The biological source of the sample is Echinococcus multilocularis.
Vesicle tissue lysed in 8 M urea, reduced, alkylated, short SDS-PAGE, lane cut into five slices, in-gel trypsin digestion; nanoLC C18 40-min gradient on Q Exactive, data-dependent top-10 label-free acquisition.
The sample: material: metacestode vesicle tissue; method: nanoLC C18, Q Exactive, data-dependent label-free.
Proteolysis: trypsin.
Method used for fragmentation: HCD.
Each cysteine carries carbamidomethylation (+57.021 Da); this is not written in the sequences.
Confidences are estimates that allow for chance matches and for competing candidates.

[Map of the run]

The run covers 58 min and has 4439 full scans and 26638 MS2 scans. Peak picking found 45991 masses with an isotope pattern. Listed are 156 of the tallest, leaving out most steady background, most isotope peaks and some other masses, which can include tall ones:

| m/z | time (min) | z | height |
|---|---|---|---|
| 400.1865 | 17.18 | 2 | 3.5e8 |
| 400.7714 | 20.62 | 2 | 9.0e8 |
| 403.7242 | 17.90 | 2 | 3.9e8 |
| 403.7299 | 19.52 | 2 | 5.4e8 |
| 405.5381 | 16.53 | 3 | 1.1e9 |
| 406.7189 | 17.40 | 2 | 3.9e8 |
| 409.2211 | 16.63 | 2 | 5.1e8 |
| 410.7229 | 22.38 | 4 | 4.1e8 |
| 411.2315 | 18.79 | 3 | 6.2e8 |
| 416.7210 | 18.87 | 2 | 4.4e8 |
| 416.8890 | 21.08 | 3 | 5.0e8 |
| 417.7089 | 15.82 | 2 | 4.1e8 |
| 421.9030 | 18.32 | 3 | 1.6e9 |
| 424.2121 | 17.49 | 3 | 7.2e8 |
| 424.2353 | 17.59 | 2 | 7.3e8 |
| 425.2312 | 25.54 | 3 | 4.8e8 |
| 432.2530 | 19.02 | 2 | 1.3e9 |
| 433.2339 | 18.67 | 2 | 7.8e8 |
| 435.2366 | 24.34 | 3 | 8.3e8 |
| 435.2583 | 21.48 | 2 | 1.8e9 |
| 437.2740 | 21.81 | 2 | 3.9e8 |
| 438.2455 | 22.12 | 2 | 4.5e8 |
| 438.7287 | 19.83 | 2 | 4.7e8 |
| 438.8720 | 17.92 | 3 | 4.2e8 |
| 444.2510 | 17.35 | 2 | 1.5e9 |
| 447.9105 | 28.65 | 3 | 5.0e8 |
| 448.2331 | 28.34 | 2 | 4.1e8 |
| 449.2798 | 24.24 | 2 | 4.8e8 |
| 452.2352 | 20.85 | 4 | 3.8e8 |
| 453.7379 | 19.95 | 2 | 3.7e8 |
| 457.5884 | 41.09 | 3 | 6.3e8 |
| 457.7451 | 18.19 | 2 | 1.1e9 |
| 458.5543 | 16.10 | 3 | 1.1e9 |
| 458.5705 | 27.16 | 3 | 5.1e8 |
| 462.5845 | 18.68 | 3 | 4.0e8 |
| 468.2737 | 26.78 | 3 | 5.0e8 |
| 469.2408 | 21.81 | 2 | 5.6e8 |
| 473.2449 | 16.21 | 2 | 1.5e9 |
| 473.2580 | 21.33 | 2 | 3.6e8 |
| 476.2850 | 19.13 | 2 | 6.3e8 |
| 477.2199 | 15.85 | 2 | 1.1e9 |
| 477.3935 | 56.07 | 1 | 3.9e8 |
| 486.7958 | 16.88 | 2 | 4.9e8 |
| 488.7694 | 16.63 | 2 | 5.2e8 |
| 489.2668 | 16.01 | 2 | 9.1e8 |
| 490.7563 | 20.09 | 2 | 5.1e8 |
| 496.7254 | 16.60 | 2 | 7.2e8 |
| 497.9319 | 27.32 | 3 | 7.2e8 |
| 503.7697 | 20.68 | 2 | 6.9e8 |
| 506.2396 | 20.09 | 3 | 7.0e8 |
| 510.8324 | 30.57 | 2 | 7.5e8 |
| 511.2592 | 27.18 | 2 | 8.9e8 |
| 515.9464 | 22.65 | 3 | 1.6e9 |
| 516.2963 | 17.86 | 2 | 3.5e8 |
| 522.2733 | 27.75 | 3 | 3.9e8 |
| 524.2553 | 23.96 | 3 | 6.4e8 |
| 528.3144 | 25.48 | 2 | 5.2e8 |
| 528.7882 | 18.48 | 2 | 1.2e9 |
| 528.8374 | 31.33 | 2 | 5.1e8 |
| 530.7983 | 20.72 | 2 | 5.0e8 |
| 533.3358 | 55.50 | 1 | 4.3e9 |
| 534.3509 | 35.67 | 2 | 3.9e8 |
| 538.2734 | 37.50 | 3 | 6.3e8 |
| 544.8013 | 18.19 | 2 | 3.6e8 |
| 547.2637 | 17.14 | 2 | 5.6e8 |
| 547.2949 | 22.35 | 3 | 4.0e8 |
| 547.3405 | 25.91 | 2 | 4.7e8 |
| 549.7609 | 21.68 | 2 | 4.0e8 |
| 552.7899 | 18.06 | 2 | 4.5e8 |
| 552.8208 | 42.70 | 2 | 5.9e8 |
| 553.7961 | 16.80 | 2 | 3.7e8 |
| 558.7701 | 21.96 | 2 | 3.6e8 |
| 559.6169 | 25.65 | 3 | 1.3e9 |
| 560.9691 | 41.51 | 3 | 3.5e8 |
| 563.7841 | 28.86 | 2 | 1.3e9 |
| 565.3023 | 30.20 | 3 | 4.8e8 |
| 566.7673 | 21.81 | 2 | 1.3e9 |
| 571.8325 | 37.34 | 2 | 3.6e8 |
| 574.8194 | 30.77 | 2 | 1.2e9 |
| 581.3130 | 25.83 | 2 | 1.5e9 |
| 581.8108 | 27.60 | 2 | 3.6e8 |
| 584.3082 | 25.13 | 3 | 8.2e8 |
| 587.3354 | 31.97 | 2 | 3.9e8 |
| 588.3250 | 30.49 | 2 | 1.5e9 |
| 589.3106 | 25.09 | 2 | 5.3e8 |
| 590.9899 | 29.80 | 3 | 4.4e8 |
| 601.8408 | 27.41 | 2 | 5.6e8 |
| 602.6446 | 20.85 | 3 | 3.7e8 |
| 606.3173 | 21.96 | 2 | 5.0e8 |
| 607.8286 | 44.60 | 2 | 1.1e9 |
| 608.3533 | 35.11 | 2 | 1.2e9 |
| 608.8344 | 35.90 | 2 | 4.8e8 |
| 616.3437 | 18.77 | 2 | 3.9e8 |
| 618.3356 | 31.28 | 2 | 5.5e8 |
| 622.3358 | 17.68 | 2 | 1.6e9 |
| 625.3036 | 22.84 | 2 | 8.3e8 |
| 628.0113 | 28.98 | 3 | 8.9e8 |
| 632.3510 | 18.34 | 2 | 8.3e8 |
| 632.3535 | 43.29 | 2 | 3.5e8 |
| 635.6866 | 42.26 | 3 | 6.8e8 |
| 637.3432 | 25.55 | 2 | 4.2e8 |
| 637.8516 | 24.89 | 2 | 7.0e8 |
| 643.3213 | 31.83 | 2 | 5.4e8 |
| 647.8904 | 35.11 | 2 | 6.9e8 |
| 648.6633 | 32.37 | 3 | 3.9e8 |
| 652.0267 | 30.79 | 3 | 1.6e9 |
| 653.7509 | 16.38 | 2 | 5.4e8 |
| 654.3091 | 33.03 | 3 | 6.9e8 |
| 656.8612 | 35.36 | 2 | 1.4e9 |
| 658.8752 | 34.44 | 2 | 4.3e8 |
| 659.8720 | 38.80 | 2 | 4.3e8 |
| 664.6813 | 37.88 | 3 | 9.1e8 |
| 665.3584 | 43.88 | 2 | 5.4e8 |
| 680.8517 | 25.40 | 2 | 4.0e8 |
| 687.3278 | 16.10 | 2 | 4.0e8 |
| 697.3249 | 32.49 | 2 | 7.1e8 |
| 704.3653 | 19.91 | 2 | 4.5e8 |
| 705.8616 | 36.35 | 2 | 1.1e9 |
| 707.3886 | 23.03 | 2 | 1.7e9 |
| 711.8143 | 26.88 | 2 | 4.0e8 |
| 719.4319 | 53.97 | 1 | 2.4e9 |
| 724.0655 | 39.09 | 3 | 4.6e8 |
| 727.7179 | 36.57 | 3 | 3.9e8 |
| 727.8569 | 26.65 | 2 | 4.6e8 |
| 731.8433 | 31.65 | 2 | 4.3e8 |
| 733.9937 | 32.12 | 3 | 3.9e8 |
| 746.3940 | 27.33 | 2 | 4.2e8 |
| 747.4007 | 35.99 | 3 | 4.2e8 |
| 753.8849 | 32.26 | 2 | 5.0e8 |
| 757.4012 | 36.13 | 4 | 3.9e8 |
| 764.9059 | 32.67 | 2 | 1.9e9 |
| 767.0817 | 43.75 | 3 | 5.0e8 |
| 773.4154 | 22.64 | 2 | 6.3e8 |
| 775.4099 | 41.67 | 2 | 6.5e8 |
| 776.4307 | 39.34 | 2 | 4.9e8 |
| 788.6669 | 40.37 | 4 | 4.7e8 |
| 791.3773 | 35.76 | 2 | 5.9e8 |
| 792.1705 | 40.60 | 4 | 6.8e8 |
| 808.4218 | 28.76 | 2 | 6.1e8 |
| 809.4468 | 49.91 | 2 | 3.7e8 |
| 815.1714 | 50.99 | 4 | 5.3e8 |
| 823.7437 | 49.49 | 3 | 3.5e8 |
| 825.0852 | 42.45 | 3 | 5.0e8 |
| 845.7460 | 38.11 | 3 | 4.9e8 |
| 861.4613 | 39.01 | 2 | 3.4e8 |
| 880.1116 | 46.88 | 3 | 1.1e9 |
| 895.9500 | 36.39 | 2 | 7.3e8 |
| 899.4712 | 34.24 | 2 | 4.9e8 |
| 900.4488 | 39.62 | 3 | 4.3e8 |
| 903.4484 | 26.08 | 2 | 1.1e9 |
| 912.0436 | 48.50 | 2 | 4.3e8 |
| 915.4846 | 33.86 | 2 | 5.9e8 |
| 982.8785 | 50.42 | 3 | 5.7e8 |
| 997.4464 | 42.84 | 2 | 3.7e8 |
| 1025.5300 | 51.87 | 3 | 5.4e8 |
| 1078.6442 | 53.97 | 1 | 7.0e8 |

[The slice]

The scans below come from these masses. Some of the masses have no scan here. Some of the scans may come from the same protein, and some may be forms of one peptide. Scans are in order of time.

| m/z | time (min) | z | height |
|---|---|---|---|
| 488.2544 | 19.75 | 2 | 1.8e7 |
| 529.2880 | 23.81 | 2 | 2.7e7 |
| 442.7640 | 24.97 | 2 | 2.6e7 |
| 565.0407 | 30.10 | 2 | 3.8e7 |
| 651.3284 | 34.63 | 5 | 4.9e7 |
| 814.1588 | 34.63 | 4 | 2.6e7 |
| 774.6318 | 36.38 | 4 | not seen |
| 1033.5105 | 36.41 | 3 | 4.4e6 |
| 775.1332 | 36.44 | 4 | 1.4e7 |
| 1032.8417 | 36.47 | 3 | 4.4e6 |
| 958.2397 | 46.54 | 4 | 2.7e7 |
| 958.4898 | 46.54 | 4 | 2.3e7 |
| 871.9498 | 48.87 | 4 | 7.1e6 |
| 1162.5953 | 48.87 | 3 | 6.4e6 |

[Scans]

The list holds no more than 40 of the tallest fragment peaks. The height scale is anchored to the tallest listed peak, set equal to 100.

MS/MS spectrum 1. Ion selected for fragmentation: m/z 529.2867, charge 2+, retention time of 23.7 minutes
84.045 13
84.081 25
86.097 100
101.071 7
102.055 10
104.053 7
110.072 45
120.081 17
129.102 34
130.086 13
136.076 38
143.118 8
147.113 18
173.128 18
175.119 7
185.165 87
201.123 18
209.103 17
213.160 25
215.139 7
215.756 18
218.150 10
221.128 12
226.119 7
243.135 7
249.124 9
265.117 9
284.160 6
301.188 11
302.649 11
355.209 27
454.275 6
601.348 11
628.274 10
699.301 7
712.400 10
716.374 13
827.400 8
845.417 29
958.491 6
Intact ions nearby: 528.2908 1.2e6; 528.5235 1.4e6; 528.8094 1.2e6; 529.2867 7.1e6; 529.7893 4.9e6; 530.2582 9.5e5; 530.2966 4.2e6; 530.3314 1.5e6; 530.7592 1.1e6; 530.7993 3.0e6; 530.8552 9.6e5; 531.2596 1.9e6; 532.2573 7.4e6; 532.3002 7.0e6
Shortlist: {"VLEDFVHAK": "99%"}
From: ES1 protein mitochondrial (EmuJ_000999800, A0A068YBX1)
Peaks accounted for: 84.045 imm(E-H2O), 84.081 imm(K-NH3), 86.097 imm(L/I), 102.055 imm(E), 110.072 imm(H), 120.081 imm(F), 129.102 y(1)-H2O, 130.086 y(1)-NH3, 147.113 y(1), 185.165 a(2), 201.123 y(2)-NH3, 209.103 int(HA), 213.160 b(2), 215.139 int(LE-CO), 218.150 y(2), 243.135 int(LE), 355.209 y(3), 454.275 y(4), 601.348 y(5), 716.374 y(6), 827.400 y(7)-H2O, 845.417 y(7), 958.491 y(8)

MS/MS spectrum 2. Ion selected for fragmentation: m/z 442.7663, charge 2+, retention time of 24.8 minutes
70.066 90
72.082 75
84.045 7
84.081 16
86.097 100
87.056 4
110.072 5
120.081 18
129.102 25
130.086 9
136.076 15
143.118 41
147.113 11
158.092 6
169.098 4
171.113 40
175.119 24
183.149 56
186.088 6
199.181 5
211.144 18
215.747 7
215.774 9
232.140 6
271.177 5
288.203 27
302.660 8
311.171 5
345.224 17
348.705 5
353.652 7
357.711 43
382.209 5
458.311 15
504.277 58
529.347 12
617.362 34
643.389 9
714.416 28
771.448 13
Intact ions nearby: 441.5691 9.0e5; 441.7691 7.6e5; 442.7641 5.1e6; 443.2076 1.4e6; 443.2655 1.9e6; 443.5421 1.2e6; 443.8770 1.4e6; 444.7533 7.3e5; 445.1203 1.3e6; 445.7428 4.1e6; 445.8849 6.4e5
Shortlist: {"VAPLSELR": "90%"}
From: ES1 protein mitochondrial (EmuJ_000999800, A0A068YBX1)
Peaks accounted for: 70.066 imm(P), 72.082 imm(V), 84.045 imm(E-H2O), 86.097 imm(L/I), 143.118 a(2), 158.092 y(1)-NH3, 169.098 int(AP), 171.113 b(2), 175.119 y(1), 183.149 int(PL-CO), 211.144 int(PL), 271.177 y(2)-NH3, 288.203 y(2), 348.705 y(6)-H2O^2+, 357.711 y(6)^2+, 504.277 y(4), 617.362 y(5), 714.416 y(6)

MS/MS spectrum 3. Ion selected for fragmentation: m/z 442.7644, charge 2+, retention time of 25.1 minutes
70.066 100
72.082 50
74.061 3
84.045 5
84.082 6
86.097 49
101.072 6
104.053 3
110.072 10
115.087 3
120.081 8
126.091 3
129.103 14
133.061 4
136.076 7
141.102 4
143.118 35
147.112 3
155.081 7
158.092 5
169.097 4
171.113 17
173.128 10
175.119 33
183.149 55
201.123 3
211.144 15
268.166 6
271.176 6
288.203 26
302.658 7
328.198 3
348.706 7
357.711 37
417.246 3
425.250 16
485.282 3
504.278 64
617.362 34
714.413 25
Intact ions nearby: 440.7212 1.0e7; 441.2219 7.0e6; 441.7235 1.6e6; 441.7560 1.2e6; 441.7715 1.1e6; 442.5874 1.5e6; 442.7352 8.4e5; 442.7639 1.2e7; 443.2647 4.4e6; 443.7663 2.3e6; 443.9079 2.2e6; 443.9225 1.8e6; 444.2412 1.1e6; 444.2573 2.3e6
The same precursor as scan 2 and at about the same time. The peaks in common include that scan's b(2), y(1), y(2), y(4), y(5), y(6) and y(6)^2+.
Shortlist: {"VAPLSELR": "99%"}
From: ES1 protein mitochondrial (EmuJ_000999800, A0A068YBX1)
Peaks accounted for: 70.066 imm(P), 72.082 imm(V), 84.045 imm(E-H2O), 86.097 imm(L/I), 141.102 int(AP-CO), 143.118 a(2), 158.092 y(1)-NH3, 169.097 int(AP), 171.113 b(2), 173.128 int(LS-CO), 175.119 y(1), 183.149 int(PL-CO), 201.123 int(LS), 211.144 int(PL), 268.166 b(3), 271.176 y(2)-NH3, 288.203 y(2), 348.706 y(6)-H2O^2+, 357.711 y(6)^2+, 417.246 y(3), 504.278 y(4), 617.362 y(5), 714.413 y(6)

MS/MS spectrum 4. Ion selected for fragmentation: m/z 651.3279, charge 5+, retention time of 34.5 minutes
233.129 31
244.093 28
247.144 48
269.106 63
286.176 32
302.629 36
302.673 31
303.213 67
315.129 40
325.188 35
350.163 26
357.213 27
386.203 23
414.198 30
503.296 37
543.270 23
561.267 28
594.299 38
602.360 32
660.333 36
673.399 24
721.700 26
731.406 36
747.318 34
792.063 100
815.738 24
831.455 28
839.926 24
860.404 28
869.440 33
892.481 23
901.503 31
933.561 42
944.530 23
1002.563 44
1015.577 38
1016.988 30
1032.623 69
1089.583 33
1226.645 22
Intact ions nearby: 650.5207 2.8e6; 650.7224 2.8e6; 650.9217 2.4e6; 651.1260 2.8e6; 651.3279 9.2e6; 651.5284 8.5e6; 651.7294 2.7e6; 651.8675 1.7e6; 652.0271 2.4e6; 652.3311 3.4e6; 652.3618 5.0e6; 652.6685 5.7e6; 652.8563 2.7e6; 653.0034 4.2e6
Shortlist: {"AGADVFVFAPNIQQDHVTDHSTGLEVAEKR with an M+1 precursor": "95%"}
From: ES1 protein mitochondrial (EmuJ_000999800, A0A068YBX1)
Peaks accounted for: 244.093 int(QD), 247.144 int(VF), 303.213 y(2), 315.129 b(4), 325.188 int(PNI), 386.203 a(5), 414.198 b(5), 503.296 y(4), 561.267 b(6), 602.360 y(5), 660.333 b(7), 721.700 y(19)^3+, 731.406 y(6), 792.063 y(21)^3+, 815.738 y(22)^3+, 839.926 y(15)^2+, 901.503 y(8), 1002.563 y(9), 1016.988 y(18)-NH3^2+, 1089.583 y(10), 1226.645 y(11)

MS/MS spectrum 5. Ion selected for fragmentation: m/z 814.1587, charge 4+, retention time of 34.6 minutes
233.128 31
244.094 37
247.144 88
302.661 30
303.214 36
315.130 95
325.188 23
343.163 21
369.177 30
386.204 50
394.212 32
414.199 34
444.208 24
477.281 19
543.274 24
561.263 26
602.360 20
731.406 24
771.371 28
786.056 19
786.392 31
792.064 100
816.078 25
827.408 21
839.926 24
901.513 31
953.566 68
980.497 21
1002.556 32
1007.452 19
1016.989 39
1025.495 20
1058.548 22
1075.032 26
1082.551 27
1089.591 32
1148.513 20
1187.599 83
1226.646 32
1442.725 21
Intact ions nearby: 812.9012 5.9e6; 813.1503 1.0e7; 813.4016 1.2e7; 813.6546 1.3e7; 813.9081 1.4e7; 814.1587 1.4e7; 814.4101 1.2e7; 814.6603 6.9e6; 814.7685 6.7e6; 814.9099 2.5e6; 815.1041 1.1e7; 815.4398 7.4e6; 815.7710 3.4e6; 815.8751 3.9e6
Shortlist: {"AGADVFVFAPNIQQDHVTDHSTGLEVAEKR with an M+2 precursor": "90%"}
From: ES1 protein mitochondrial (EmuJ_000999800, A0A068YBX1)
Peaks accounted for: 244.094 int(QD), 247.144 int(VF), 303.214 y(2), 315.130 b(4), 325.188 int(PNI), 343.163 int(GADV), 386.204 a(5), 394.212 int(FVF), 414.199 b(5), 561.263 b(6), 602.360 y(5), 731.406 y(6), 792.064 y(21)^3+, 839.926 y(15)^2+, 901.513 y(8), 1002.556 y(9), 1016.989 y(18)-NH3^2+, 1025.495 y(18)^2+, 1089.591 y(10), 1187.599 y(21)^2+, 1226.646 y(11), 1442.725 y(13)

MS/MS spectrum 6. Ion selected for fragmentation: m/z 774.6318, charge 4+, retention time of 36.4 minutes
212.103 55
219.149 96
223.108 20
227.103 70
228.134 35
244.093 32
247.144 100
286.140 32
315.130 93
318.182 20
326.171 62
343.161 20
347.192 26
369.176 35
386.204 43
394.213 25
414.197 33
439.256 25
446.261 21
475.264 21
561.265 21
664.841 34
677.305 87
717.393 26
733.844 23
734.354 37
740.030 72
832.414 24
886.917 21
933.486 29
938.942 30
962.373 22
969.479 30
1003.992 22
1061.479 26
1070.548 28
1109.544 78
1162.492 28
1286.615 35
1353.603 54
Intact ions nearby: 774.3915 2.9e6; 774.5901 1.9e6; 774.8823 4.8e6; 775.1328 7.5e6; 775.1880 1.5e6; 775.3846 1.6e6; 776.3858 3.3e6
Shortlist: {"AGADVFVFAPNIQQDHVTDHSTGLEVAEK": "90%"}
From: ES1 protein mitochondrial (EmuJ_000999800, A0A068YBX1)
Peaks accounted for: 244.093 int(GAD), 286.140 int(ADV), 315.130 b(4), 318.182 int(VFA), 343.161 int(GADV), 347.192 y(3), 386.204 a(5), 394.213 int(FVF), 414.197 b(5), 446.261 y(4), 561.265 b(6), 740.030 y(20)^3+, 933.486 y(9), 938.942 y(17)-NH3^2+, 1003.992 y(18)^2+, 1070.548 y(10), 1109.544 y(20)^2+, 1286.615 y(12)

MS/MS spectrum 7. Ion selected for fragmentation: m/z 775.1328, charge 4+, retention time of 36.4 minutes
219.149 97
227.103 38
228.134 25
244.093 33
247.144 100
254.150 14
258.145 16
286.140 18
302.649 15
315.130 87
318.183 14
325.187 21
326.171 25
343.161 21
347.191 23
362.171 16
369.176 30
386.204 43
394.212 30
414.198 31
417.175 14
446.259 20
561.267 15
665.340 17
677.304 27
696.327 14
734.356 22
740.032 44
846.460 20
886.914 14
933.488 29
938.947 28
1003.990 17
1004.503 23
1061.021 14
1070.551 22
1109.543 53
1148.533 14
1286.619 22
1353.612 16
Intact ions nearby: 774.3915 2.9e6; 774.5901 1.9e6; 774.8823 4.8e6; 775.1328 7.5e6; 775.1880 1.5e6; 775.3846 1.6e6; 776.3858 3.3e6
Shortlist: {"AGADVFVFAPNIQQDHVTDHSTGLEVAEK with an M+2 precursor": "90%"}
From: ES1 protein mitochondrial (EmuJ_000999800, A0A068YBX1)
Peaks accounted for: 244.093 int(GAD), 258.145 y(2)-H2O, 286.140 int(ADV), 315.130 b(4), 318.183 int(VFA), 325.187 int(PNI), 343.161 int(GADV), 347.191 y(3), 362.171 int(DVF), 386.204 a(5), 394.212 int(FVF), 414.198 b(5), 446.259 y(4), 561.267 b(6), 696.327 int(PNIQQD), 740.032 y(20)^3+, 846.460 y(8), 933.488 y(9), 938.947 y(17)-NH3^2+, 1003.990 y(18)^2+, 1061.021 y(19)^2+, 1070.551 y(10), 1109.543 y(20)^2+, 1286.619 y(12)

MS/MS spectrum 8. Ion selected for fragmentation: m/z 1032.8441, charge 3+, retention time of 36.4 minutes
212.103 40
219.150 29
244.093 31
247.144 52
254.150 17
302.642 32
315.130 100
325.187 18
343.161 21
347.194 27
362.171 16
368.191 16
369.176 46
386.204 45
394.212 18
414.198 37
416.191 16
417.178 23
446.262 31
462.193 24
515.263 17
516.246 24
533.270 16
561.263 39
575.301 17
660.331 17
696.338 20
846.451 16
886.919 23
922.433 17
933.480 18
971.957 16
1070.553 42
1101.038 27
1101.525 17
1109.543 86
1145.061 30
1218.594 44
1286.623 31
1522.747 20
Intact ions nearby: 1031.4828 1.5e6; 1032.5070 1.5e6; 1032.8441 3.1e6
Shortlist: {"AGADVFVFAPNIQQDHVTDHSTGLEVAEK with an M+1 precursor": "99%"}
From: ES1 protein mitochondrial (EmuJ_000999800, A0A068YBX1)
Peaks accounted for: 212.103 int(PN), 219.150 int(VF-CO), 244.093 int(QD), 247.144 int(VF), 315.130 b(4), 325.187 int(PNI), 343.161 int(GADV), 347.194 y(3), 362.171 int(DVF), 386.204 a(5), 394.212 int(FVF), 414.198 b(5), 446.262 y(4), 533.270 a(6), 561.263 b(6), 575.301 y(5), 660.331 b(7), 846.451 y(8), 933.480 y(9), 1070.553 y(10), 1101.038 y(20)-NH3^2+, 1109.543 y(20)^2+, 1145.061 y(21)^2+, 1218.594 y(22)^2+, 1286.623 y(12), 1522.747 y(14)

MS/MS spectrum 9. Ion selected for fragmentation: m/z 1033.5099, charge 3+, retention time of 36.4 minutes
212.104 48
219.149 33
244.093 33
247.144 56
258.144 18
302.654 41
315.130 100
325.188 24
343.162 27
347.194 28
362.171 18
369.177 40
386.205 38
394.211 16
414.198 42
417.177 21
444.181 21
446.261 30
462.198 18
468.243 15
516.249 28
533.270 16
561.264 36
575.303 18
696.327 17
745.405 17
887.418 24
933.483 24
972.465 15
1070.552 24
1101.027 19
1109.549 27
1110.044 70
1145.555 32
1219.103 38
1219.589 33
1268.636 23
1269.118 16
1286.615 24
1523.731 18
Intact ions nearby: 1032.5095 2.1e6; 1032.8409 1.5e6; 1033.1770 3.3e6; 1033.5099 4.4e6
Shortlist: {"AGADVFVFAPN[+0.9840]IQQDHVTDHSTGLEVAEK with an M+2 precursor": "55%", "AGADVFVFAPNIQ[+0.9840]QDHVTDHSTGLEVAEK with an M+2 precursor": "15%", "AGADVFVFAPNIQQ[+0.9840]DHVTDHSTGLEVAEK with an M+2 precursor": "15%"}
From: ES1 protein mitochondrial (EmuJ_000999800, A0A068YBX1)
Peaks accounted for, assuming the first: 219.149 int(VF-CO), 244.093 int(QD), 247.144 int(VF), 258.144 y(2)-H2O, 315.130 b(4), 343.162 int(GADV), 347.194 y(3), 362.171 int(DVF), 386.205 a(5), 394.211 int(FVF), 414.198 b(5), 446.261 y(4), 533.270 a(6), 561.264 b(6), 575.303 y(5), 745.405 y(7), 933.483 y(9), 1070.552 y(10), 1101.027 y(20)-H2O^2+, 1110.044 y(20)^2+, 1145.555 y(21)^2+, 1219.103 y(22)^2+, 1268.636 y(23)^2+, 1286.615 y(12)

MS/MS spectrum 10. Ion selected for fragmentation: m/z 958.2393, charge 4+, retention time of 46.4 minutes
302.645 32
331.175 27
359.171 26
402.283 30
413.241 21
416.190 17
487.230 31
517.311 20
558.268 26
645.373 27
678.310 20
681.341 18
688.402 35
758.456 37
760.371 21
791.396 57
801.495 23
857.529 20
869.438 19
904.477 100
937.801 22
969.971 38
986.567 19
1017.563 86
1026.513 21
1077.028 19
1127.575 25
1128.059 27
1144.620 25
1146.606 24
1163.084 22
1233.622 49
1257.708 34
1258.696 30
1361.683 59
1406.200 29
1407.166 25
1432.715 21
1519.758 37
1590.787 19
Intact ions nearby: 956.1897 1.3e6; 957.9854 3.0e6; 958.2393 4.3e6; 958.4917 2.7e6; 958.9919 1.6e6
Shortlist: {"SEKFDALLIPGGFGAATTLSNFASAGASCEVLQDVKR with an M+2 precursor": "99%"}
From: ES1 protein mitochondrial (EmuJ_000999800, A0A068YBX1)
Peaks accounted for: 359.171 int(PGGF), 402.283 y(3), 413.241 int(DALL), 487.230 int(PGGFGA), 517.311 y(4), 645.373 y(5), 678.310 b(6), 681.341 y(12)^2+, 758.456 y(6), 760.371 y(14)^2+, 791.396 b(7), 857.529 y(7), 869.438 y(16)^2+, 904.477 b(8), 937.801 y(28)^3+, 969.971 y(18)^2+, 986.567 y(8), 1017.563 b(9), 1026.513 y(19)^2+, 1077.028 y(20)^2+, 1127.575 y(21)^2+, 1146.606 y(9), 1163.084 y(22)^2+, 1233.622 y(10), 1361.683 y(12), 1406.200 y(28)^2+, 1432.715 y(13), 1519.758 y(14), 1590.787 y(15)

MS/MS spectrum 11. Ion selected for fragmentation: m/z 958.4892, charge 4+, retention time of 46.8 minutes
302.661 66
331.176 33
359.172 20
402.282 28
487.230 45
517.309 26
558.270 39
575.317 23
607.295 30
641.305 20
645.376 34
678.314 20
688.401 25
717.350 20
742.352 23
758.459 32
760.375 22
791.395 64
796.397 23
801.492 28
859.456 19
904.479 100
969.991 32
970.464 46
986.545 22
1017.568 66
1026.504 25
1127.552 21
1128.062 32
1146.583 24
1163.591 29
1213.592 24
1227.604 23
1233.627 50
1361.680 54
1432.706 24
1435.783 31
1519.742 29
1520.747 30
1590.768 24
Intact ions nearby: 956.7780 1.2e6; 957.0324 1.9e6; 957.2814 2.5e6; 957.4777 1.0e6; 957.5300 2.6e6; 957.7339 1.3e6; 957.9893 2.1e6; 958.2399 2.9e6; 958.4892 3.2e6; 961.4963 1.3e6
Shortlist: {"SEKFDALLIPGGFGAATTLSNFASAGASCEVLQDVKR with an M+3 precursor": "60%", "SEKFDALLIPGGFGAATTLSN[+0.9840]FASAGASCEVLQDVKR with an M+2 precursor": "25%"}
The extra dalton could be deamidation or an isotope peak.
From: ES1 protein mitochondrial (EmuJ_000999800, A0A068YBX1)
Peaks accounted for, assuming the first: 359.172 int(PGGF), 402.282 y(3), 487.230 int(PGGFGA), 517.309 y(4), 645.376 y(5), 678.314 b(6), 758.459 y(6), 760.375 y(14)^2+, 791.395 b(7), 904.479 b(8), 986.545 y(8), 1017.568 b(9), 1026.504 y(19)^2+, 1127.552 y(21)^2+, 1128.062 y(21)^2+ isotope, 1146.583 y(9), 1233.627 y(10), 1361.680 y(12), 1432.706 y(13), 1519.742 y(14), 1520.747 y(14) isotope, 1590.768 y(15)

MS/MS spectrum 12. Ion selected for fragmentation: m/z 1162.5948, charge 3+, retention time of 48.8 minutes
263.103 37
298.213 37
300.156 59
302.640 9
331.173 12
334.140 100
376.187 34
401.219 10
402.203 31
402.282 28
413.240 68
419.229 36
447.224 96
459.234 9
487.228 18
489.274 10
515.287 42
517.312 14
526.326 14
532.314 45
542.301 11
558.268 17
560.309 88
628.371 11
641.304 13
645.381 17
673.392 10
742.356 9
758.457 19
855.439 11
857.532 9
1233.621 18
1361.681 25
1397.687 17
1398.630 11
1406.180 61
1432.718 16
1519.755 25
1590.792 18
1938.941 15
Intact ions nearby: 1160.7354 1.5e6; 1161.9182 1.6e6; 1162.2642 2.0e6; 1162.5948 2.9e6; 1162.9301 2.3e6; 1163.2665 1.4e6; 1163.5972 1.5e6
Shortlist: {"FDALLIPGGFGAATTLSNFASAGASCEVLQDVKR with an M+2 precursor": "90%"}
From: ES1 protein mitochondrial (EmuJ_000999800, A0A068YBX1)
Peaks accounted for: 263.103 b(2), 298.213 int(ALL), 300.156 int(DAL), 334.140 b(3), 402.282 y(3), 413.240 int(DALL), 419.229 a(4), 447.224 b(4), 487.228 int(PGGFGA), 517.312 y(4), 532.314 a(5), 542.301 b(5)-H2O, 560.309 b(5), 673.392 b(6), 758.457 y(6), 857.532 y(7), 1233.621 y(10), 1361.681 y(12), 1397.687 y(28)-NH3^2+, 1406.180 y(28)^2+, 1432.718 y(13), 1519.755 y(14), 1590.792 y(15), 1938.941 y(18)

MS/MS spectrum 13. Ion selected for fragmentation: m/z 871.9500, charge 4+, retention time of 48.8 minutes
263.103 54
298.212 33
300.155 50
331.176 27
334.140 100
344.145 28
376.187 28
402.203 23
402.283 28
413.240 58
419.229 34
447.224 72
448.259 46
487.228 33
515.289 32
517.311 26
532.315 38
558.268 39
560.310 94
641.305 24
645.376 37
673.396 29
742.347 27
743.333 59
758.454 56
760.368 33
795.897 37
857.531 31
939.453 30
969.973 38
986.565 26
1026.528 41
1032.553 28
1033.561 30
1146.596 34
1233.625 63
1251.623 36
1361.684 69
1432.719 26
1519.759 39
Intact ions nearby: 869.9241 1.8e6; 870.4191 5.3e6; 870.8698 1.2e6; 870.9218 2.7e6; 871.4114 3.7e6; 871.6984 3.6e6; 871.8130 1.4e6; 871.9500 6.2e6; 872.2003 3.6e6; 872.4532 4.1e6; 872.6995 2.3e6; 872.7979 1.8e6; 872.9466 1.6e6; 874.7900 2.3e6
Shortlist: {"FDALLIPGGFGAATTLSNFASAGASCEVLQDVKR with an M+1 precursor": "99%"}
From: ES1 protein mitochondrial (EmuJ_000999800, A0A068YBX1)
Peaks accounted for: 263.103 b(2), 298.212 int(ALL), 300.155 int(DAL), 334.140 b(3), 402.283 y(3), 413.240 int(DALL), 419.229 a(4), 447.224 b(4), 487.228 int(PGGFGA), 517.311 y(4), 532.315 a(5), 560.310 b(5), 645.376 y(5), 673.396 b(6), 758.454 y(6), 795.897 y(15)^2+, 857.531 y(7), 969.973 y(18)^2+, 986.565 y(8), 1026.528 y(19)^2+, 1146.596 y(9), 1233.625 y(10), 1361.684 y(12), 1519.759 y(14)

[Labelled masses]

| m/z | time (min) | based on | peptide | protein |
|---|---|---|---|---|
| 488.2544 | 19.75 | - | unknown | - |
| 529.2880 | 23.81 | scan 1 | VLEDFVHAK | ES1 protein mitochondrial (A0A068YBX1) |
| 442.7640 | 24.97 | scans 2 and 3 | VAPLSELR | ES1 protein mitochondrial (A0A068YBX1) |
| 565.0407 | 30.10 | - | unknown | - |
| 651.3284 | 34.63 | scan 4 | AGADVFVFAPNIQQDHVTDHSTGLEVAEKR with an M+1 precursor | ES1 protein mitochondrial (A0A068YBX1) |
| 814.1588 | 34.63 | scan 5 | AGADVFVFAPNIQQDHVTDHSTGLEVAEKR with an M+2 precursor | ES1 protein mitochondrial (A0A068YBX1) |
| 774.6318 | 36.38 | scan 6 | AGADVFVFAPNIQQDHVTDHSTGLEVAEK | ES1 protein mitochondrial (A0A068YBX1) |
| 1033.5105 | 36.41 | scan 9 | AGADVFVFAPN[+0.9840]IQQDHVTDHSTGLEVAEK with an M+2 precursor (uncertain) | ES1 protein mitochondrial (A0A068YBX1) |
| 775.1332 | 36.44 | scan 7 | AGADVFVFAPNIQQDHVTDHSTGLEVAEK with an M+2 precursor | ES1 protein mitochondrial (A0A068YBX1) |
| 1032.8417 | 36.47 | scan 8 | AGADVFVFAPNIQQDHVTDHSTGLEVAEK with an M+1 precursor | ES1 protein mitochondrial (A0A068YBX1) |
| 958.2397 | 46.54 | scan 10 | SEKFDALLIPGGFGAATTLSNFASAGASCEVLQDVKR with an M+2 precursor | ES1 protein mitochondrial (A0A068YBX1) |
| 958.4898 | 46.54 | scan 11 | SEKFDALLIPGGFGAATTLSNFASAGASCEVLQDVKR with an M+3 precursor (uncertain) | ES1 protein mitochondrial (A0A068YBX1) |
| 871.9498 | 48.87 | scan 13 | FDALLIPGGFGAATTLSNFASAGASCEVLQDVKR with an M+1 precursor | ES1 protein mitochondrial (A0A068YBX1) |
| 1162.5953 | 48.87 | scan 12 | FDALLIPGGFGAATTLSNFASAGASCEVLQDVKR with an M+2 precursor | ES1 protein mitochondrial (A0A068YBX1) |

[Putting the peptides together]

- Scans 1, 2, 3, 4, 5, 6, 7, 8, 9, 10, 11, 12 and 13: 6 peptides of ES1 protein mitochondrial (EmuJ_000999800, A0A068YBX1). These scans cover residues 61-90 and 104-157 of its 246 residues.